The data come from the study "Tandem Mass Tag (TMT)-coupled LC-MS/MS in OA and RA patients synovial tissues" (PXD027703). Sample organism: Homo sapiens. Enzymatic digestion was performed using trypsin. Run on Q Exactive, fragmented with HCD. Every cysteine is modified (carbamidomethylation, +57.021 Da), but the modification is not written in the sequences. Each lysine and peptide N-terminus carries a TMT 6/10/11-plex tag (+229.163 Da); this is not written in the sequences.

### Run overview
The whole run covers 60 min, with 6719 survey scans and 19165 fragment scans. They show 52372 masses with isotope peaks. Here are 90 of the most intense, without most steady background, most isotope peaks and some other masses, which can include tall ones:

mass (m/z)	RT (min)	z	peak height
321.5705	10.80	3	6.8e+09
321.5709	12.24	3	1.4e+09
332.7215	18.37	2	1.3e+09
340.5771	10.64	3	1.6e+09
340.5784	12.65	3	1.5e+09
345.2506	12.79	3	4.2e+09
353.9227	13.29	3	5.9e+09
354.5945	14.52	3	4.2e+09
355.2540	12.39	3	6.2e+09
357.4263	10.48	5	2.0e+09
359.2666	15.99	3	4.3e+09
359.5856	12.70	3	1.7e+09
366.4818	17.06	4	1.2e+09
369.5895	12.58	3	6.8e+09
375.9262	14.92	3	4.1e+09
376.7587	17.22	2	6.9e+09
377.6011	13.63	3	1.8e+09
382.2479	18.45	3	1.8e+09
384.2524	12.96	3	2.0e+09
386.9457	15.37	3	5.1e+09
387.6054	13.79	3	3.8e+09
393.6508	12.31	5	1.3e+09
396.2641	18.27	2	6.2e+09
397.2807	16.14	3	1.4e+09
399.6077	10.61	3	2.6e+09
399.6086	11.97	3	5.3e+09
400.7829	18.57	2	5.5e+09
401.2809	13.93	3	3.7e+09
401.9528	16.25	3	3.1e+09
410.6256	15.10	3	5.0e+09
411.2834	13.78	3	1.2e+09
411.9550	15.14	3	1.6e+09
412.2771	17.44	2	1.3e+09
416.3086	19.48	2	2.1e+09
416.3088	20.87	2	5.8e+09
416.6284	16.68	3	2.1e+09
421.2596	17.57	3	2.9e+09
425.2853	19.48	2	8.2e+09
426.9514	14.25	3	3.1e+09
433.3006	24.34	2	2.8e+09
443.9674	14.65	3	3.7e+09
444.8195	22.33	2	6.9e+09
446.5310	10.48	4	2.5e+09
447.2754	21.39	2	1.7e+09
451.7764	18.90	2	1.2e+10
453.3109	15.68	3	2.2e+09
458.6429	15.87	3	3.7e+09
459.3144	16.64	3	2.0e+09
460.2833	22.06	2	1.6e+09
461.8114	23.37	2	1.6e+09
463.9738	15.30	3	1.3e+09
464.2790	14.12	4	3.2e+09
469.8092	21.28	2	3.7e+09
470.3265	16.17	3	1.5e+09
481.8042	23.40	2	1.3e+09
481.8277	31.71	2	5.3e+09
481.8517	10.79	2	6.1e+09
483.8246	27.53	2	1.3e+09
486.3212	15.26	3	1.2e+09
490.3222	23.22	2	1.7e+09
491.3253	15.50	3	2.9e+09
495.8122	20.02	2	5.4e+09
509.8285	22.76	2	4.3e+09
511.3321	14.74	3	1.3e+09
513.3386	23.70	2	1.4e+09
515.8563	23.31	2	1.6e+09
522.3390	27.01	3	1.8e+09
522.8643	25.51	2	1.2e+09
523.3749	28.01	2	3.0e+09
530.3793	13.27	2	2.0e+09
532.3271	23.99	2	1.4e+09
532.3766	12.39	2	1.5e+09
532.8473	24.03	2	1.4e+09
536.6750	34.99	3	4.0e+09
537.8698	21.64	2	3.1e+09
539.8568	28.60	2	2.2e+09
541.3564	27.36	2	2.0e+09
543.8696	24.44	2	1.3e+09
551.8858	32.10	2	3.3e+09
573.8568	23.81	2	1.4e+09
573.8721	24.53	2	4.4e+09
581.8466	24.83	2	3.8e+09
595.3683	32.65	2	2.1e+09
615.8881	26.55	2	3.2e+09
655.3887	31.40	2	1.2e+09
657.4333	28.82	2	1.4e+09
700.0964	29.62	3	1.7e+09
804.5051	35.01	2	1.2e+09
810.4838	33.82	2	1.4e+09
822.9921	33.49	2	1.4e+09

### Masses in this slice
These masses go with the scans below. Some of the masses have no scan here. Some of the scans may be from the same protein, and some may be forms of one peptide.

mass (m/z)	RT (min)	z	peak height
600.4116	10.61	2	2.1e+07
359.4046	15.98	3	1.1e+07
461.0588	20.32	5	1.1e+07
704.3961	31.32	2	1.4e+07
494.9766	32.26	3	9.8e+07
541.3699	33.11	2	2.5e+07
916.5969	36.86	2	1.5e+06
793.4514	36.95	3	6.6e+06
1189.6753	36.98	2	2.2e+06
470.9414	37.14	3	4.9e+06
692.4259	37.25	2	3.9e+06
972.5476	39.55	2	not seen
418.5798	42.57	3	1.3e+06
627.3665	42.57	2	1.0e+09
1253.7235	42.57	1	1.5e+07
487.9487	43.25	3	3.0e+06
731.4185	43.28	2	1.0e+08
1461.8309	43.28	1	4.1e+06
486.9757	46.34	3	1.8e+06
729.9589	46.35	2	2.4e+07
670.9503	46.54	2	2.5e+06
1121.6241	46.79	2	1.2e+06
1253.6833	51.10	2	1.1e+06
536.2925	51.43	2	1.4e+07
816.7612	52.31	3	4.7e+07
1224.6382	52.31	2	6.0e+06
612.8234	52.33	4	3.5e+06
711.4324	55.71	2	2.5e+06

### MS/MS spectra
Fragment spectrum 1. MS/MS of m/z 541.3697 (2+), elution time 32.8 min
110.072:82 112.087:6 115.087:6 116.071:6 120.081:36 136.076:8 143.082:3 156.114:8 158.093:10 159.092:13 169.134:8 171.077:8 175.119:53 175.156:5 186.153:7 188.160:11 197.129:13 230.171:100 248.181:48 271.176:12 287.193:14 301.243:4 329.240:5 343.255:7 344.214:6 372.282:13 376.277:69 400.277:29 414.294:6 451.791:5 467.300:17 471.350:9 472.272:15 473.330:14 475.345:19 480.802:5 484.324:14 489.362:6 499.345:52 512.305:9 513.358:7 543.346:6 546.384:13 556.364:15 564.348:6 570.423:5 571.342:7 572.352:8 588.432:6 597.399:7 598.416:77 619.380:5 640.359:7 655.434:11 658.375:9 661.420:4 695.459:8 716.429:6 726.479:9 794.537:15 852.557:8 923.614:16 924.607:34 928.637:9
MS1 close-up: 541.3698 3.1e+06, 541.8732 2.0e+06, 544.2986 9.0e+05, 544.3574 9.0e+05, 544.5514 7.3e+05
Proposed peptides: {"GLVVPVIR": "99%"}
Protein: Dihydrolipoyllysine-residue succinyltransferase component of 2-oxoglutarate dehydrogenase complex, mitochondrial (DLST, P36957)
Interpreted peaks:
112.087  immonium R-NH3
158.093  y1-NH3
175.119  y1
230.171  whole tag
271.176  y2-NH3
287.193  b1
372.282  a2
400.277  b2
467.300  y4-NH3
471.350  a3
484.324  y4
499.345  b3
570.423  a4
598.416  b4
695.459  b5
794.537  b6

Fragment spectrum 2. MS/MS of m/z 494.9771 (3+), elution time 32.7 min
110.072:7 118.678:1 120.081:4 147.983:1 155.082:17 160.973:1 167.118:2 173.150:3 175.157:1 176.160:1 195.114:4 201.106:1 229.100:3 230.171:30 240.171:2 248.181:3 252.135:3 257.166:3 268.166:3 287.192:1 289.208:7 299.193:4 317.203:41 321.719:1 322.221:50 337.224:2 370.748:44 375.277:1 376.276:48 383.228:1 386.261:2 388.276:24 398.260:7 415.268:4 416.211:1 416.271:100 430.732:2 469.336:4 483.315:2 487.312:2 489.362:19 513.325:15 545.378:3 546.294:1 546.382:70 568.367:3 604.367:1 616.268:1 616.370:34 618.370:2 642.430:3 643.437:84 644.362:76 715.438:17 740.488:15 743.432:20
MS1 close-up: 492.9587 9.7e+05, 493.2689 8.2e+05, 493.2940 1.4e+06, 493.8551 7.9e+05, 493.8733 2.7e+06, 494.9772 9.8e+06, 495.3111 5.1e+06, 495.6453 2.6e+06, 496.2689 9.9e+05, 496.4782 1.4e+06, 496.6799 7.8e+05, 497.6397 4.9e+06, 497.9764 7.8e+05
Proposed peptides: {"SVPMVPPGIK": "99%"}
Protein: Lumican (LUM, P51884)
Interpreted peaks:
155.082  internal-PG
167.118  internal-PP-CO
195.114  internal-PP
201.106  internal-PM-CO
229.100  internal-PM
230.171  whole tag
252.135  internal-PPG
268.166  internal-PGI
289.208  a1
317.203  b1
322.221  y4++
370.748  y5++
376.276  y1
388.276  a2
398.260  b2-H2O
416.271  b2
489.362  y2
513.325  b3
546.382  y3
616.370  a4
643.437  y4
644.362  b4
715.438  a5
740.488  y5
743.432  b5

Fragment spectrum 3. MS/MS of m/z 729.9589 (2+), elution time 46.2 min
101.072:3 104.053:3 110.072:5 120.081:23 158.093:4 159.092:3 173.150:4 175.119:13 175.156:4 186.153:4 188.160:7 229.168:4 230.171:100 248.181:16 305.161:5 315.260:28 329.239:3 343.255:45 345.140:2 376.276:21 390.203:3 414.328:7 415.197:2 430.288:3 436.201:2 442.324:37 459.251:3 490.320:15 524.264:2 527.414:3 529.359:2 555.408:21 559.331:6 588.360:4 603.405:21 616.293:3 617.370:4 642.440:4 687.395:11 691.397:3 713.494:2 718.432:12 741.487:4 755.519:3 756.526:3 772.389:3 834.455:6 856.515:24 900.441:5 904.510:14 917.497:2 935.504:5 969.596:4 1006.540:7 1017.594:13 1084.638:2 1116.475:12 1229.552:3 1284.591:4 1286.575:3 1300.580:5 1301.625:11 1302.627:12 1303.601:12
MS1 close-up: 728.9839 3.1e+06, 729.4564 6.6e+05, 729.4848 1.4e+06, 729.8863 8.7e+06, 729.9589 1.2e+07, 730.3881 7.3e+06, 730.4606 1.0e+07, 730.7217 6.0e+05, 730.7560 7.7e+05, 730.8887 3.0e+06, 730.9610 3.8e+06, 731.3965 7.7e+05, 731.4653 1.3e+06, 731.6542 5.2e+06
Proposed peptides: {"LVLWDINK": "99%"}
Protein: Estradiol 17-beta-dehydrogenase 11 (HSD17B11, Q8NBQ5) (or a close relative)
Interpreted peaks:
159.092  immonium W
230.171  whole tag
315.260  a1
343.255  b1
376.276  y1
414.328  a2
415.197  internal-LWD
442.324  b2
490.320  y2
527.414  a3
555.408  b3
603.405  y3
713.494  a4
718.432  y4
741.487  b4
856.515  b5
904.510  y5
969.596  b6
1017.594  y6

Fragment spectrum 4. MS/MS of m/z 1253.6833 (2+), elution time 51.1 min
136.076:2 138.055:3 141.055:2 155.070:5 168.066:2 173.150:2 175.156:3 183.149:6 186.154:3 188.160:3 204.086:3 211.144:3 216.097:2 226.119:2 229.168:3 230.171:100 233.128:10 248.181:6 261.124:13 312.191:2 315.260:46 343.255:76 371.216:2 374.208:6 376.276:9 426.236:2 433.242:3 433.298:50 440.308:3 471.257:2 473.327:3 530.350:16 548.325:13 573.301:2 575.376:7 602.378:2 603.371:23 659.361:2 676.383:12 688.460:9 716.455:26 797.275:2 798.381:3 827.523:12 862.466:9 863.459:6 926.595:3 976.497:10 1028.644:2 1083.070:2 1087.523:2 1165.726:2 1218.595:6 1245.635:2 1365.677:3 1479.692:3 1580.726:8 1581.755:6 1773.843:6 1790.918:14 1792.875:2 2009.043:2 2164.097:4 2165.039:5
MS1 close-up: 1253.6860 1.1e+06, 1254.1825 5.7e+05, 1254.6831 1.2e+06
Proposed peptides: {"IPYLPITNFNQNWQDGK": "99%"}
Protein: Filamin-B (FLNB, O75369)
Interpreted peaks:
136.076  immonium Y
183.149  internal-LP-CO
211.144  internal-LP
216.097  internal-TN
230.171  whole tag
233.128  internal-PY-CO
261.124  internal-PY
312.191  internal-PIT
315.260  a1
343.255  b1
374.208  internal-PYL
376.276  y1
426.236  internal-PITN
433.298  y2
440.308  b2
471.257  internal-PYLP
548.325  y3
573.301  internal-PITNF
575.376  a3
603.371  b3
659.361  y4-NH3
676.383  y4
688.460  a4
716.455  b4
862.466  y5
926.595  b6
976.497  y6
1365.677  y9
1790.918  y13
2164.097  y16

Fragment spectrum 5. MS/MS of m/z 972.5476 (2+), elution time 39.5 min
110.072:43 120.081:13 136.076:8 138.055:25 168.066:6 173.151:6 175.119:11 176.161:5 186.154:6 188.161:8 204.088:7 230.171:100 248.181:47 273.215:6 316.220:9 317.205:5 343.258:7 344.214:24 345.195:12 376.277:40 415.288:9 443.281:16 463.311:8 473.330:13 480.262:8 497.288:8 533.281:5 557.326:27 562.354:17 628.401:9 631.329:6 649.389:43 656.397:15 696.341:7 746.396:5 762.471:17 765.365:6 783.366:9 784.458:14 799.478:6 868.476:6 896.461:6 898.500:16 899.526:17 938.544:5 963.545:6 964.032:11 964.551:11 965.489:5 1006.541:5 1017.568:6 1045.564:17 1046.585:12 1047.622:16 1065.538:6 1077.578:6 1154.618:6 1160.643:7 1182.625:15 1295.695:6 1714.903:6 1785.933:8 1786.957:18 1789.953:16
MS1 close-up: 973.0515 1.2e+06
Proposed peptides: {"NVNVQNFHISWK": "99%"}
Protein: Alpha-actinin-4 (ACTN4, O43707)
Interpreted peaks:
110.072  immonium H
120.081  immonium F
230.171  whole tag
316.220  a1
344.214  b1
376.277  y1
415.288  a2
443.281  b2
557.326  b3
562.354  y2
628.401  a4
649.389  y3
656.397  b4
762.471  y4
784.458  b5
898.500  b6
899.526  y5
963.545  precursor-H2O++
964.032  precursor-NH3++
1017.568  a7
1045.564  b7
1046.585  y6
1160.643  y7
1182.625  b8
1295.695  b9

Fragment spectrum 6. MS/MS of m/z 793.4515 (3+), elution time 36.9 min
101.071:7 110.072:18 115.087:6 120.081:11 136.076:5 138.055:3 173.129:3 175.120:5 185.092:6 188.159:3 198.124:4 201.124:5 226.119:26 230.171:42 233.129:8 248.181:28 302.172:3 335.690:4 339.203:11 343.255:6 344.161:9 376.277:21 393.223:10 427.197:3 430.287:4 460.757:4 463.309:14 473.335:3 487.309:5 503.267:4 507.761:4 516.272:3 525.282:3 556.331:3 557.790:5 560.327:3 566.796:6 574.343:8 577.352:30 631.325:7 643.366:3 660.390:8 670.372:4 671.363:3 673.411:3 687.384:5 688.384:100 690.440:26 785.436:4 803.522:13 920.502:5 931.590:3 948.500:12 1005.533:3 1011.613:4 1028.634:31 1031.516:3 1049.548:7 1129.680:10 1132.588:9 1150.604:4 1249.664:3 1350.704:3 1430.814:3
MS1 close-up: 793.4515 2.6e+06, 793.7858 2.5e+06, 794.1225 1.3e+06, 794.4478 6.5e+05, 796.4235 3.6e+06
Proposed peptides: {"LSGSNPYTTVTPQIINSK": "99%"}
Protein: Alpha-actinin-4 (ACTN4, O43707)
Interpreted peaks:
101.071  immonium Q
136.076  immonium Y
173.129  internal-TV-CO
198.124  internal-PQ-CO
201.124  internal-TV
226.119  internal-PQ
230.171  whole tag
302.172  internal-TTV
339.203  internal-PQI
343.255  b1
376.277  y1
430.287  b2
463.309  y2
487.309  b3
556.331  b4-H2O
560.327  y3-NH3
574.343  b4
577.352  y3
660.390  a5
670.372  b5-H2O
671.363  b5-NH3
673.411  y4-NH3
688.384  b5
690.440  y4
785.436  b6
803.522  y5
920.502  a7
948.500  b7
1011.613  y7-NH3
1028.634  y7
1049.548  b8
1129.680  y8
1132.588  b9-H2O
1150.604  b9
1249.664  b10
1350.704  b11

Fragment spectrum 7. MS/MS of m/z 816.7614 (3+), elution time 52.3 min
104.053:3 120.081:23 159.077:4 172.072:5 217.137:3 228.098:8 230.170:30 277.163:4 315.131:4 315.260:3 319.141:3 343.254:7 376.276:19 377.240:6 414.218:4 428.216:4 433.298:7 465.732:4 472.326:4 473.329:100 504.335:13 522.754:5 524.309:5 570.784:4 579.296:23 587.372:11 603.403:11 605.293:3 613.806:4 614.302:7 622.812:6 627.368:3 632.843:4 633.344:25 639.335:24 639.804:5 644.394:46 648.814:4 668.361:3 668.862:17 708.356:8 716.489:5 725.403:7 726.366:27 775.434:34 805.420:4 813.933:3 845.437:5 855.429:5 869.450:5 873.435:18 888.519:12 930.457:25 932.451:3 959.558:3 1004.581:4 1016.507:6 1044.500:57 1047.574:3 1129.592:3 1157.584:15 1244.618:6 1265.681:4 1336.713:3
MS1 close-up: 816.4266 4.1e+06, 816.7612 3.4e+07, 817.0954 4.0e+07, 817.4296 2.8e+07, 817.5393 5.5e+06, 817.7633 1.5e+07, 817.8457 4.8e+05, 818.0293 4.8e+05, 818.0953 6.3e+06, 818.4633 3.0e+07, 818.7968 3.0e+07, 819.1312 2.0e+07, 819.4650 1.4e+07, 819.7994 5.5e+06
Proposed peptides: {"FFDSFGNLSSASAIMGNPK": "99%"}
Protein: Hemoglobin subunit gamma-2 (HBG2, P69892) (or a close relative)
Interpreted peaks:
104.053  immonium M
120.081  immonium F
159.077  internal-SA
172.072  internal-GN
230.170  whole tag
319.141  internal-FGN
376.276  y1
377.240  b1
473.329  y2
524.309  b2
587.372  y3
627.368  y4-NH3
639.335  b3
644.394  y4
708.356  b4-H2O
726.366  b4
775.434  y5
845.437  a5
855.429  b5-H2O
873.435  b5
888.519  y6
930.457  b6
959.558  y7
1016.507  a7
1044.500  b7
1129.592  a8
1157.584  b8
1244.618  b9

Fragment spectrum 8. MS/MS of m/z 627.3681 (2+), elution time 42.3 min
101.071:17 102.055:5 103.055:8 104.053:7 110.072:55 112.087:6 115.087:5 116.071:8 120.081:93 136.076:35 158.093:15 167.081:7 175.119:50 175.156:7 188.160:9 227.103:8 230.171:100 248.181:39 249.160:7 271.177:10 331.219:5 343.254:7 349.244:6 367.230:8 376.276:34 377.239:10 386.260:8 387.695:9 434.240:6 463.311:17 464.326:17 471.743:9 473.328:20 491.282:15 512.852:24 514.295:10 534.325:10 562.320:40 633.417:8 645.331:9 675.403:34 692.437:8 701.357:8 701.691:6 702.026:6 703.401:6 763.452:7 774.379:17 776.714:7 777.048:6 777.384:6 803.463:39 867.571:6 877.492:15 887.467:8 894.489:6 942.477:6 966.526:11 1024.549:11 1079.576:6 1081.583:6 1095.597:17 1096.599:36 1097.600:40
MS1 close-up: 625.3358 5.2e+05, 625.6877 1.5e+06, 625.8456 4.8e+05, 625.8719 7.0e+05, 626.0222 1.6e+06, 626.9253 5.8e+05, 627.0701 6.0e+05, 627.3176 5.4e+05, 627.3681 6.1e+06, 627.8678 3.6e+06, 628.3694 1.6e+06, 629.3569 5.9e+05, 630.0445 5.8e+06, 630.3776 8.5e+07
Proposed peptides: {"FNALQYLR": "99%"}
Protein: Lumican (LUM, P51884)
Interpreted peaks:
101.071  immonium Q
112.087  immonium R-NH3
120.081  immonium F
136.076  immonium Y
158.093  y1-NH3
175.119  y1
230.171  whole tag
271.177  y2-NH3
349.244  a1
377.239  b1
434.240  y3-NH3
491.282  b2
534.325  a3
562.320  b3
675.403  b4
763.452  y6
803.463  b5
877.492  y7
966.526  b6

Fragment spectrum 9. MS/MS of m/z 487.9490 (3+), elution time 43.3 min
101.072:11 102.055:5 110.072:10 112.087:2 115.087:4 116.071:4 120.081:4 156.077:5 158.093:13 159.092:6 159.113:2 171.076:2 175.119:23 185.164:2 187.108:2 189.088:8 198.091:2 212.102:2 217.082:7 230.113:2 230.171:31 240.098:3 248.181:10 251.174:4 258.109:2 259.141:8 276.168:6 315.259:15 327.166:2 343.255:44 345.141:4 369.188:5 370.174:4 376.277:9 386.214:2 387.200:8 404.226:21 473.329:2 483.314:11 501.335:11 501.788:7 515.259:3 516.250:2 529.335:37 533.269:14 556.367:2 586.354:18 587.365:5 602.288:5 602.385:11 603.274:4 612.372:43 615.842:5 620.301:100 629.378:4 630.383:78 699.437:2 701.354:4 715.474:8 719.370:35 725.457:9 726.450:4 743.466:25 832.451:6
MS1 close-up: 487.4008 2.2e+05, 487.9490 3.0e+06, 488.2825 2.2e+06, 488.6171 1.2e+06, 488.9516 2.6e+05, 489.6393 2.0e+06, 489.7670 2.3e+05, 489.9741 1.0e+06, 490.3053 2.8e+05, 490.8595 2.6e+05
Proposed peptides: {"LWTLVSEQTR": "99%"}
Protein: Large ribosomal subunit protein uL15 (RPL27A, P46776)
Interpreted peaks:
101.072  immonium Q
102.055  immonium E
112.087  immonium R-NH3
158.093  y1-NH3
159.092  immonium W
159.113  internal-VS-CO
175.119  y1
187.108  internal-VS
189.088  internal-SE-CO
212.102  internal-QT-H2O
217.082  internal-SE
230.113  internal-QT
230.171  whole tag
240.098  internal-EQ-H2O
258.109  internal-EQ
259.141  y2-NH3
276.168  y2
315.259  a1
343.255  b1
345.141  internal-SEQ
386.214  y3-H2O
387.200  y3-NH3
404.226  y3
501.335  a2
515.259  y4-H2O
529.335  b2
533.269  y4
602.288  y5-H2O
602.385  a3
603.274  y5-NH3
612.372  b3-H2O
620.301  y5
630.383  b3
701.354  y6-H2O
715.474  a4
719.370  y6
725.457  b4-H2O
743.466  b4
832.451  y7

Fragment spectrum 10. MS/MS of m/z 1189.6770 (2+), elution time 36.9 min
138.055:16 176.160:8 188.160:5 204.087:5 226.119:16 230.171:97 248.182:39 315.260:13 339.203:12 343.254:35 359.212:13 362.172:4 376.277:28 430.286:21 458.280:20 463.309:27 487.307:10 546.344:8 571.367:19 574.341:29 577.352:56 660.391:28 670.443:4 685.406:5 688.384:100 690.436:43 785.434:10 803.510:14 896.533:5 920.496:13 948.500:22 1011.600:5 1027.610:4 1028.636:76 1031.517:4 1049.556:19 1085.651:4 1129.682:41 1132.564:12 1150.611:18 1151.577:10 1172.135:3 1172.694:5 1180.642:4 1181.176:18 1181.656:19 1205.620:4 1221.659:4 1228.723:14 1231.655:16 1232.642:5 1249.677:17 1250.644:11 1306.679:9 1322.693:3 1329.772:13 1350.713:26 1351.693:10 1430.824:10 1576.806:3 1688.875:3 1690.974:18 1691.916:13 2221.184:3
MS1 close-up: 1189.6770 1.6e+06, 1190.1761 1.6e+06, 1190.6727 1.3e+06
Same neutral mass as scan 6, in a different charge state and at about the same time. Recurring here: scan 6's b11, y1, y2, y3, y4, y5, y7 and y8.
Proposed peptides: {"LSGSNPYTTVTPQIINSK": "99%"}
Protein: Alpha-actinin-4 (ACTN4, O43707)
Interpreted peaks:
226.119  internal-PQ
230.171  whole tag
315.260  a1
339.203  internal-PQI
343.254  b1
362.172  internal-PYT
376.277  y1
430.286  b2
463.309  y2
487.307  b3
546.344  a4
574.341  b4
577.352  y3
660.391  a5
688.384  b5
690.436  y4
785.434  b6
803.510  y5
948.500  b7
1011.600  y7-NH3
1028.636  y7
1031.517  b8-H2O
1049.556  b8
1129.682  y8
1132.564  b9-H2O
1150.611  b9
1181.176  precursor-NH3++
1231.655  b10-H2O
1232.642  b10-NH3
1249.677  b10
1329.772  y10
1350.713  b11
1430.824  y11
1690.974  y13

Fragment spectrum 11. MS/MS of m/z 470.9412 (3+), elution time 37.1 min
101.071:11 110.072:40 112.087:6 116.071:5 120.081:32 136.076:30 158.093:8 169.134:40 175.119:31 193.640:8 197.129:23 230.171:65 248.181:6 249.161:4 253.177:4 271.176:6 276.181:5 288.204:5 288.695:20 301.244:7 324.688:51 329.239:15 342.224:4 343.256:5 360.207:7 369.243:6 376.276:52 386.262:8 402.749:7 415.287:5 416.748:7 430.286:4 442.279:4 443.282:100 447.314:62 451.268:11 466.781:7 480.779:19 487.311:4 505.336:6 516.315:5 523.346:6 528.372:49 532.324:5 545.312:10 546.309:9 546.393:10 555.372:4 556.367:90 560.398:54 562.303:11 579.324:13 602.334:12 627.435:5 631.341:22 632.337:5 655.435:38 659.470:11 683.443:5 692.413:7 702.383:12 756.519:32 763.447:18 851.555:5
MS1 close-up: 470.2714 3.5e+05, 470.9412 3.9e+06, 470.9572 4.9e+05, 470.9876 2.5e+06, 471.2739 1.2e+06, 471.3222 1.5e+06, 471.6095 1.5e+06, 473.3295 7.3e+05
Proposed peptides: {"RFN[+0.9840]ALQYLR": "98%"}
Protein: Lumican (LUM, P51884)
Interpreted peaks:
101.071  immonium Q
112.087  immonium R-NH3
120.081  immonium F
136.076  immonium Y
158.093  y1-NH3
175.119  y1
193.640  b1++
230.171  whole tag
271.176  y2-NH3
288.204  y2
324.688  b3++
360.207  b4++
416.748  b5++
451.268  y3
480.779  b6++
516.315  b2-NH3
579.324  y4
631.341  b3-NH3
692.413  y5
702.383  b4-NH3
763.447  y6

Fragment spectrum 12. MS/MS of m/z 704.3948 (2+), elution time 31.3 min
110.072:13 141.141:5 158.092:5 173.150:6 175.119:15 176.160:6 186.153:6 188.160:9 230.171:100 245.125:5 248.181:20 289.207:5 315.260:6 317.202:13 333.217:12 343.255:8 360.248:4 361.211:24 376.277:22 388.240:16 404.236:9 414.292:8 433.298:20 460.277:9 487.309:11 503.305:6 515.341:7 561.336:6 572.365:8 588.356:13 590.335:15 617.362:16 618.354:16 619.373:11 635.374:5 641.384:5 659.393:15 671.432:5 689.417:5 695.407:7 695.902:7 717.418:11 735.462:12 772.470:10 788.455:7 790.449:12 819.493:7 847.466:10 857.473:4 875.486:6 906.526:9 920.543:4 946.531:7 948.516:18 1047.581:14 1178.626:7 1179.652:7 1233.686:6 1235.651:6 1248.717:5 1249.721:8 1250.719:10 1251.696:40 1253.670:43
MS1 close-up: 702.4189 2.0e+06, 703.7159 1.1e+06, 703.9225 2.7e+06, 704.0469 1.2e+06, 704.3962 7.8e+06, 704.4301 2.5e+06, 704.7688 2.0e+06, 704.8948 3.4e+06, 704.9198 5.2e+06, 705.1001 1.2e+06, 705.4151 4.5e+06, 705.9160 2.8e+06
Proposed peptides: {"MVTGVASALSSR": "99%"}
Protein: Hemoglobin subunit gamma-2 (HBG2, P69892) (or a close relative)
Interpreted peaks:
158.092  y1-NH3
175.119  y1
230.171  whole tag
245.125  y2-NH3
333.217  a1
361.211  b1
460.277  b2
561.336  b3
618.354  b4
717.418  b5
788.455  b6
790.449  y8
847.466  y9
857.473  b7-H2O
875.486  b7
946.531  b8
948.516  y10
1047.581  y11
1233.686  b11

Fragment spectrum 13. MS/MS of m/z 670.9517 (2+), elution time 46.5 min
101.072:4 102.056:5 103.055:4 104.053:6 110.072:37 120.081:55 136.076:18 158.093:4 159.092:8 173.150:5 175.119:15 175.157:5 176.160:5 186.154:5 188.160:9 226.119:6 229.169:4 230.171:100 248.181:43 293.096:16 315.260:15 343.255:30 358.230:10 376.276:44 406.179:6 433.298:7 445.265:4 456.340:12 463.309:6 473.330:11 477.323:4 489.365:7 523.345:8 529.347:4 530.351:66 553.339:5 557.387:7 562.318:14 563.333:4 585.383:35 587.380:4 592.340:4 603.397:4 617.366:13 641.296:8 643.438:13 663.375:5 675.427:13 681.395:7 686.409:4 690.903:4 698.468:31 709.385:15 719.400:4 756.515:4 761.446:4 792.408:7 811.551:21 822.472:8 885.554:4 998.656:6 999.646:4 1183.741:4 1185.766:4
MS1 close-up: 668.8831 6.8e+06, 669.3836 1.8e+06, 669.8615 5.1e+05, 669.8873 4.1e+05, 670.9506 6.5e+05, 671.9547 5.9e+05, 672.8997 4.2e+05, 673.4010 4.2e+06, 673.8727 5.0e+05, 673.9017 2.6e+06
Proposed peptides: {"LLELLPGK": "99%"}
Protein: Cleavage and polyadenylation specificity factor subunit 7 (CPSF7, Q8N684)
Interpreted peaks:
102.056  immonium E
230.171  whole tag
315.260  a1
343.255  b1
376.276  y1
433.298  y2
456.340  b2
530.351  y3
557.387  a3
585.383  b3
643.438  y4
698.468  b4
756.515  y5
811.551  b5
885.554  y6
998.656  y7

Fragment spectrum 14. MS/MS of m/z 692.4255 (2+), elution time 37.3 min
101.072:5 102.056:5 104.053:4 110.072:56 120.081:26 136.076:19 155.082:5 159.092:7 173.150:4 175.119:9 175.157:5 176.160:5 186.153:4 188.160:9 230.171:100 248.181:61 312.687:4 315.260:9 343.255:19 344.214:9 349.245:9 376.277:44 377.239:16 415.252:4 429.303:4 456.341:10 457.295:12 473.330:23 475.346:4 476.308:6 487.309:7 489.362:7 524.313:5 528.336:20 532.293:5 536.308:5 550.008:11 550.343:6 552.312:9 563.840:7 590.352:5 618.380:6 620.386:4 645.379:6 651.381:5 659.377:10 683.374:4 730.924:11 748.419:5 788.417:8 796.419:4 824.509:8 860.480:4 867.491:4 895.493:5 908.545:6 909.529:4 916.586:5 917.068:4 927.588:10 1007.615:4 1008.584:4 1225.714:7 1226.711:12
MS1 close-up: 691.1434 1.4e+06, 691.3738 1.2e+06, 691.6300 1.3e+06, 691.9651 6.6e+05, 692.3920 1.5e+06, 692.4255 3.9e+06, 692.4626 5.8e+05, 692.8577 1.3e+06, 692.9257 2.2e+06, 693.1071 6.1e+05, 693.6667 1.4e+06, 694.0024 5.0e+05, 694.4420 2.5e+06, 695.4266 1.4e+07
Proposed peptides: {"FVNTGFIK": "98%"}
Protein: Estradiol 17-beta-dehydrogenase 11 (HSD17B11, Q8NBQ5)
Interpreted peaks:
120.081  immonium F
230.171  whole tag
349.245  a1
376.277  y1
377.239  b1
476.308  b2
489.362  y2
590.352  b3
748.419  b5
867.491  a6
895.493  b6
908.545  y6
1007.615  y7
1008.584  b7

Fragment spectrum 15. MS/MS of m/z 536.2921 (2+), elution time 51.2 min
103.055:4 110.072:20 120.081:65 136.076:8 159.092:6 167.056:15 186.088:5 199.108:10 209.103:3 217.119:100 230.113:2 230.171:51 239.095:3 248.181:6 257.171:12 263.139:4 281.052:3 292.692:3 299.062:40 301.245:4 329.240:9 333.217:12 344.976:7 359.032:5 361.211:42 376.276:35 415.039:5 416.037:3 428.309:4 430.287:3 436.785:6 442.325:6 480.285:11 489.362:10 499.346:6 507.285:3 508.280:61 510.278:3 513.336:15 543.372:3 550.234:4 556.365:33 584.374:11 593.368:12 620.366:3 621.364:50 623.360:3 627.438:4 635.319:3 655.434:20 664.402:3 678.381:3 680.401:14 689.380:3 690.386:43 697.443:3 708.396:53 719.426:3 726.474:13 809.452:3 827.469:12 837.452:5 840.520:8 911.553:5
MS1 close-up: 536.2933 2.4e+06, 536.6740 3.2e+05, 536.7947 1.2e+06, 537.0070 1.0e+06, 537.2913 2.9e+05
Proposed peptides: unidentified
Some peaks fit a peptide that may have been co-isolated: VVAGVANALAHK (3+), giving y1 376.276, b2 428.309, b3 499.346, y2 513.336, b4 556.365, y3 584.374, b5 655.434, b6 726.474, b7 840.520, b8 911.553

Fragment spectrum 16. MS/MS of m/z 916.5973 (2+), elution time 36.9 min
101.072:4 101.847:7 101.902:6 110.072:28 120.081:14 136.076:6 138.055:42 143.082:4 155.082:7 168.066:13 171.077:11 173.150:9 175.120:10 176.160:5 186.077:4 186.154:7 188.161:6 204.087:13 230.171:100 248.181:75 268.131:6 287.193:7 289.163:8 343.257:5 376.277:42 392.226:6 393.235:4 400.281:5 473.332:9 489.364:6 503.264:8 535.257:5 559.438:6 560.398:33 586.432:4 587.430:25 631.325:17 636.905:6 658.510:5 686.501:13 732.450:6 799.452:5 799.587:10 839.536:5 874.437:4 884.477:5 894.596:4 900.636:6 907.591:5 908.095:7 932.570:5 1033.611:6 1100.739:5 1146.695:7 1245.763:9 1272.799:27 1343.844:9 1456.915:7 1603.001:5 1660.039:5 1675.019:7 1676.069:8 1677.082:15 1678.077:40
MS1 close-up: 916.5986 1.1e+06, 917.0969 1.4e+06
Proposed peptides: {"KVLTSLGDAIK": "99%"}
Protein: Hemoglobin subunit gamma-2 (HBG2, P69892) (or a close relative)
Interpreted peaks:
230.171  whole tag
376.277  y1
489.364  y2
559.438  a1
560.398  y3
587.430  b1
636.905  b8++
658.510  a2
686.501  b2
732.450  y5
799.587  b3
900.636  b4
907.591  precursor-H2O++
908.095  precursor-NH3++
932.570  y7
1033.611  y8
1100.739  b6
1146.695  y9
1245.763  y10
1272.799  b8
1343.844  b9
1456.915  b10

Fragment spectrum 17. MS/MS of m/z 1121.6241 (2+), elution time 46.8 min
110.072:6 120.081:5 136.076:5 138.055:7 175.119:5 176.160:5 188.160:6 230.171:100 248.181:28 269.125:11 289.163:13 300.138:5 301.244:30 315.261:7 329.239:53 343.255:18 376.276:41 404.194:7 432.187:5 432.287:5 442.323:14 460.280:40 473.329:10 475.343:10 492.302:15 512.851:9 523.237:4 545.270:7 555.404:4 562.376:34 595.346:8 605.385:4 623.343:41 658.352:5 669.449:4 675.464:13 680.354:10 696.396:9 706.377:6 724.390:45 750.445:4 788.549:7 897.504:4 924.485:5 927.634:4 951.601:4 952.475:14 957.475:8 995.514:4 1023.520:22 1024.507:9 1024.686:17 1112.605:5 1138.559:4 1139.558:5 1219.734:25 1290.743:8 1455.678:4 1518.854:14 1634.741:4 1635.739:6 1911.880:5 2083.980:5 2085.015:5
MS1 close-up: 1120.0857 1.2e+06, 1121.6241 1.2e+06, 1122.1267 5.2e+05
Proposed peptides: {"VMYTPMAPGNYLISVK": "99%"}
Protein: Filamin-B (FLNB, O75369)
Interpreted peaks:
136.076  immonium Y
230.171  whole tag
269.125  internal-PGN
300.138  internal-PMA
301.244  a1
329.239  b1
376.276  y1
432.187  internal-PGNY
432.287  a2
460.280  b2
475.343  y2
545.270  internal-PGNYL
562.376  y3
595.346  a3
623.343  b3
658.352  internal-PGNYLI
675.464  y4
696.396  a4
706.377  b4-H2O
724.390  b4
788.549  y5
924.485  a6
951.601  y6
952.475  b6
1023.520  b7
1219.734  y9
1518.854  y12

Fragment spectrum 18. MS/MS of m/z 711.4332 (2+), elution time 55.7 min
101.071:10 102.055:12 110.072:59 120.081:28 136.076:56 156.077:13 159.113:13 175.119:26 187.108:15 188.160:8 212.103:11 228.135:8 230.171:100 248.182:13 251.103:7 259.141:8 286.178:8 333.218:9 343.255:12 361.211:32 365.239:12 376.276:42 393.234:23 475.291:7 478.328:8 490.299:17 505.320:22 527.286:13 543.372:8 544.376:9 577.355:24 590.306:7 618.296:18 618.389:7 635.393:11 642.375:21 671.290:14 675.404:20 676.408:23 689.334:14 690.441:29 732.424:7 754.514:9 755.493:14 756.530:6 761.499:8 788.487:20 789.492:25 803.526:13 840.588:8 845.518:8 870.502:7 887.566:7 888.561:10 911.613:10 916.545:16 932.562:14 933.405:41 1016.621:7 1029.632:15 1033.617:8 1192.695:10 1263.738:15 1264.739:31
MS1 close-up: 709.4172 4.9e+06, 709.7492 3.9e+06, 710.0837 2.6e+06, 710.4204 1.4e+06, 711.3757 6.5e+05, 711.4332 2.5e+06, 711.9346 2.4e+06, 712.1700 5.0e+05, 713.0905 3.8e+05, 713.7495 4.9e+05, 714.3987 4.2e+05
Proposed peptides: {"YLALLETLTR": "99%"}
Protein: Solute carrier family 12 member 9 (SLC12A9, Q9BXP2)
Interpreted peaks:
102.055  immonium E
136.076  immonium Y
175.119  y1
230.171  whole tag
259.141  y2-NH3
365.239  a1
393.234  b1
478.328  a2
490.299  y4
577.355  b3
690.441  b4
732.424  y6
803.526  b5
845.518  y7
916.545  y8
932.562  b6
1029.632  y9
1033.617  b7

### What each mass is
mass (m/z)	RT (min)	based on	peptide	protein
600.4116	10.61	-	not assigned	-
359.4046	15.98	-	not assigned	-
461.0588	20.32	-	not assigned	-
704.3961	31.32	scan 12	MVTGVASALSSR	HBG2 (or a close relative)
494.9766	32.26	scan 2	SVPMVPPGIK	LUM
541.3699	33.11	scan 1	GLVVPVIR	DLST
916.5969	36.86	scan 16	KVLTSLGDAIK	HBG2 (or a close relative)
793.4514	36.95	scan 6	LSGSNPYTTVTPQIINSK	ACTN4
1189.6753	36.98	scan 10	LSGSNPYTTVTPQIINSK	ACTN4
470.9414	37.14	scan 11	RFN[+0.9840]ALQYLR	LUM
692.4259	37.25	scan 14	FVNTGFIK	HSD17B11
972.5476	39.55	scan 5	NVNVQNFHISWK	ACTN4
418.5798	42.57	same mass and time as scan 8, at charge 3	FNALQYLR	LUM
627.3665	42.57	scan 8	FNALQYLR	LUM
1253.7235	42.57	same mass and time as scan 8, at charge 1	FNALQYLR	LUM
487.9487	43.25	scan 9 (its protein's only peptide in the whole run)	LWTLVSEQTR	RPL27A (rests on one peptide)
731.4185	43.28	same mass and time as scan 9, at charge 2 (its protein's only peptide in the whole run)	LWTLVSEQTR	RPL27A (rests on one peptide)
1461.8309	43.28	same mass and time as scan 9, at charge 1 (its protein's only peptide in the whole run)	LWTLVSEQTR	RPL27A (rests on one peptide)
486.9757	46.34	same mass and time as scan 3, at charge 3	LVLWDINK	HSD17B11 (or a close relative)
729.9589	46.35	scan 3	LVLWDINK	HSD17B11 (or a close relative)
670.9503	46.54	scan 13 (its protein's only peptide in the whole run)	LLELLPGK	CPSF7 (rests on one peptide)
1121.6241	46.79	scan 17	VMYTPMAPGNYLISVK	FLNB
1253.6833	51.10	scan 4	IPYLPITNFNQNWQDGK	FLNB
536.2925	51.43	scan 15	not assigned	-
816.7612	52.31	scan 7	FFDSFGNLSSASAIMGNPK	HBG2 (or a close relative)
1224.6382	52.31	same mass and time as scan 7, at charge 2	FFDSFGNLSSASAIMGNPK	HBG2 (or a close relative)
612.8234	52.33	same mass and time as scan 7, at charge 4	FFDSFGNLSSASAIMGNPK	HBG2 (or a close relative)
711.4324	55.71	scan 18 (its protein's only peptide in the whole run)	YLALLETLTR	SLC12A9 (rests on one peptide)

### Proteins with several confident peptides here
- Scans 2, 8 and 11: 3 peptides of Lumican (LUM, P51884). These scans cover residues 60-69 and 227-235 of its 338 residues.
- Scans 3 and 14: 2 peptides of Estradiol 17-beta-dehydrogenase 11 (HSD17B11, Q8NBQ5). These scans cover residues 63-70 and 220-227 of its 300 residues. 1 of the peptides could also come from a close relative.
- Scans 4 and 17: 2 peptides of Filamin-B (FLNB, O75369). These scans cover residues 153-169 and 2440-2455 of its 2602 residues.
- Scans 5, 6 and 10: 2 peptides of Alpha-actinin-4 (ACTN4, O43707). These scans cover residues 182-193 and 605-622 of its 911 residues.
- Scans 7, 12 and 16: 3 peptides of Hemoglobin subunit gamma-2 (HBG2, P69892). These scans cover residues 42-60, 67-77 and 134-145 of its 147 residues. 1 of the peptides could also come from a close relative.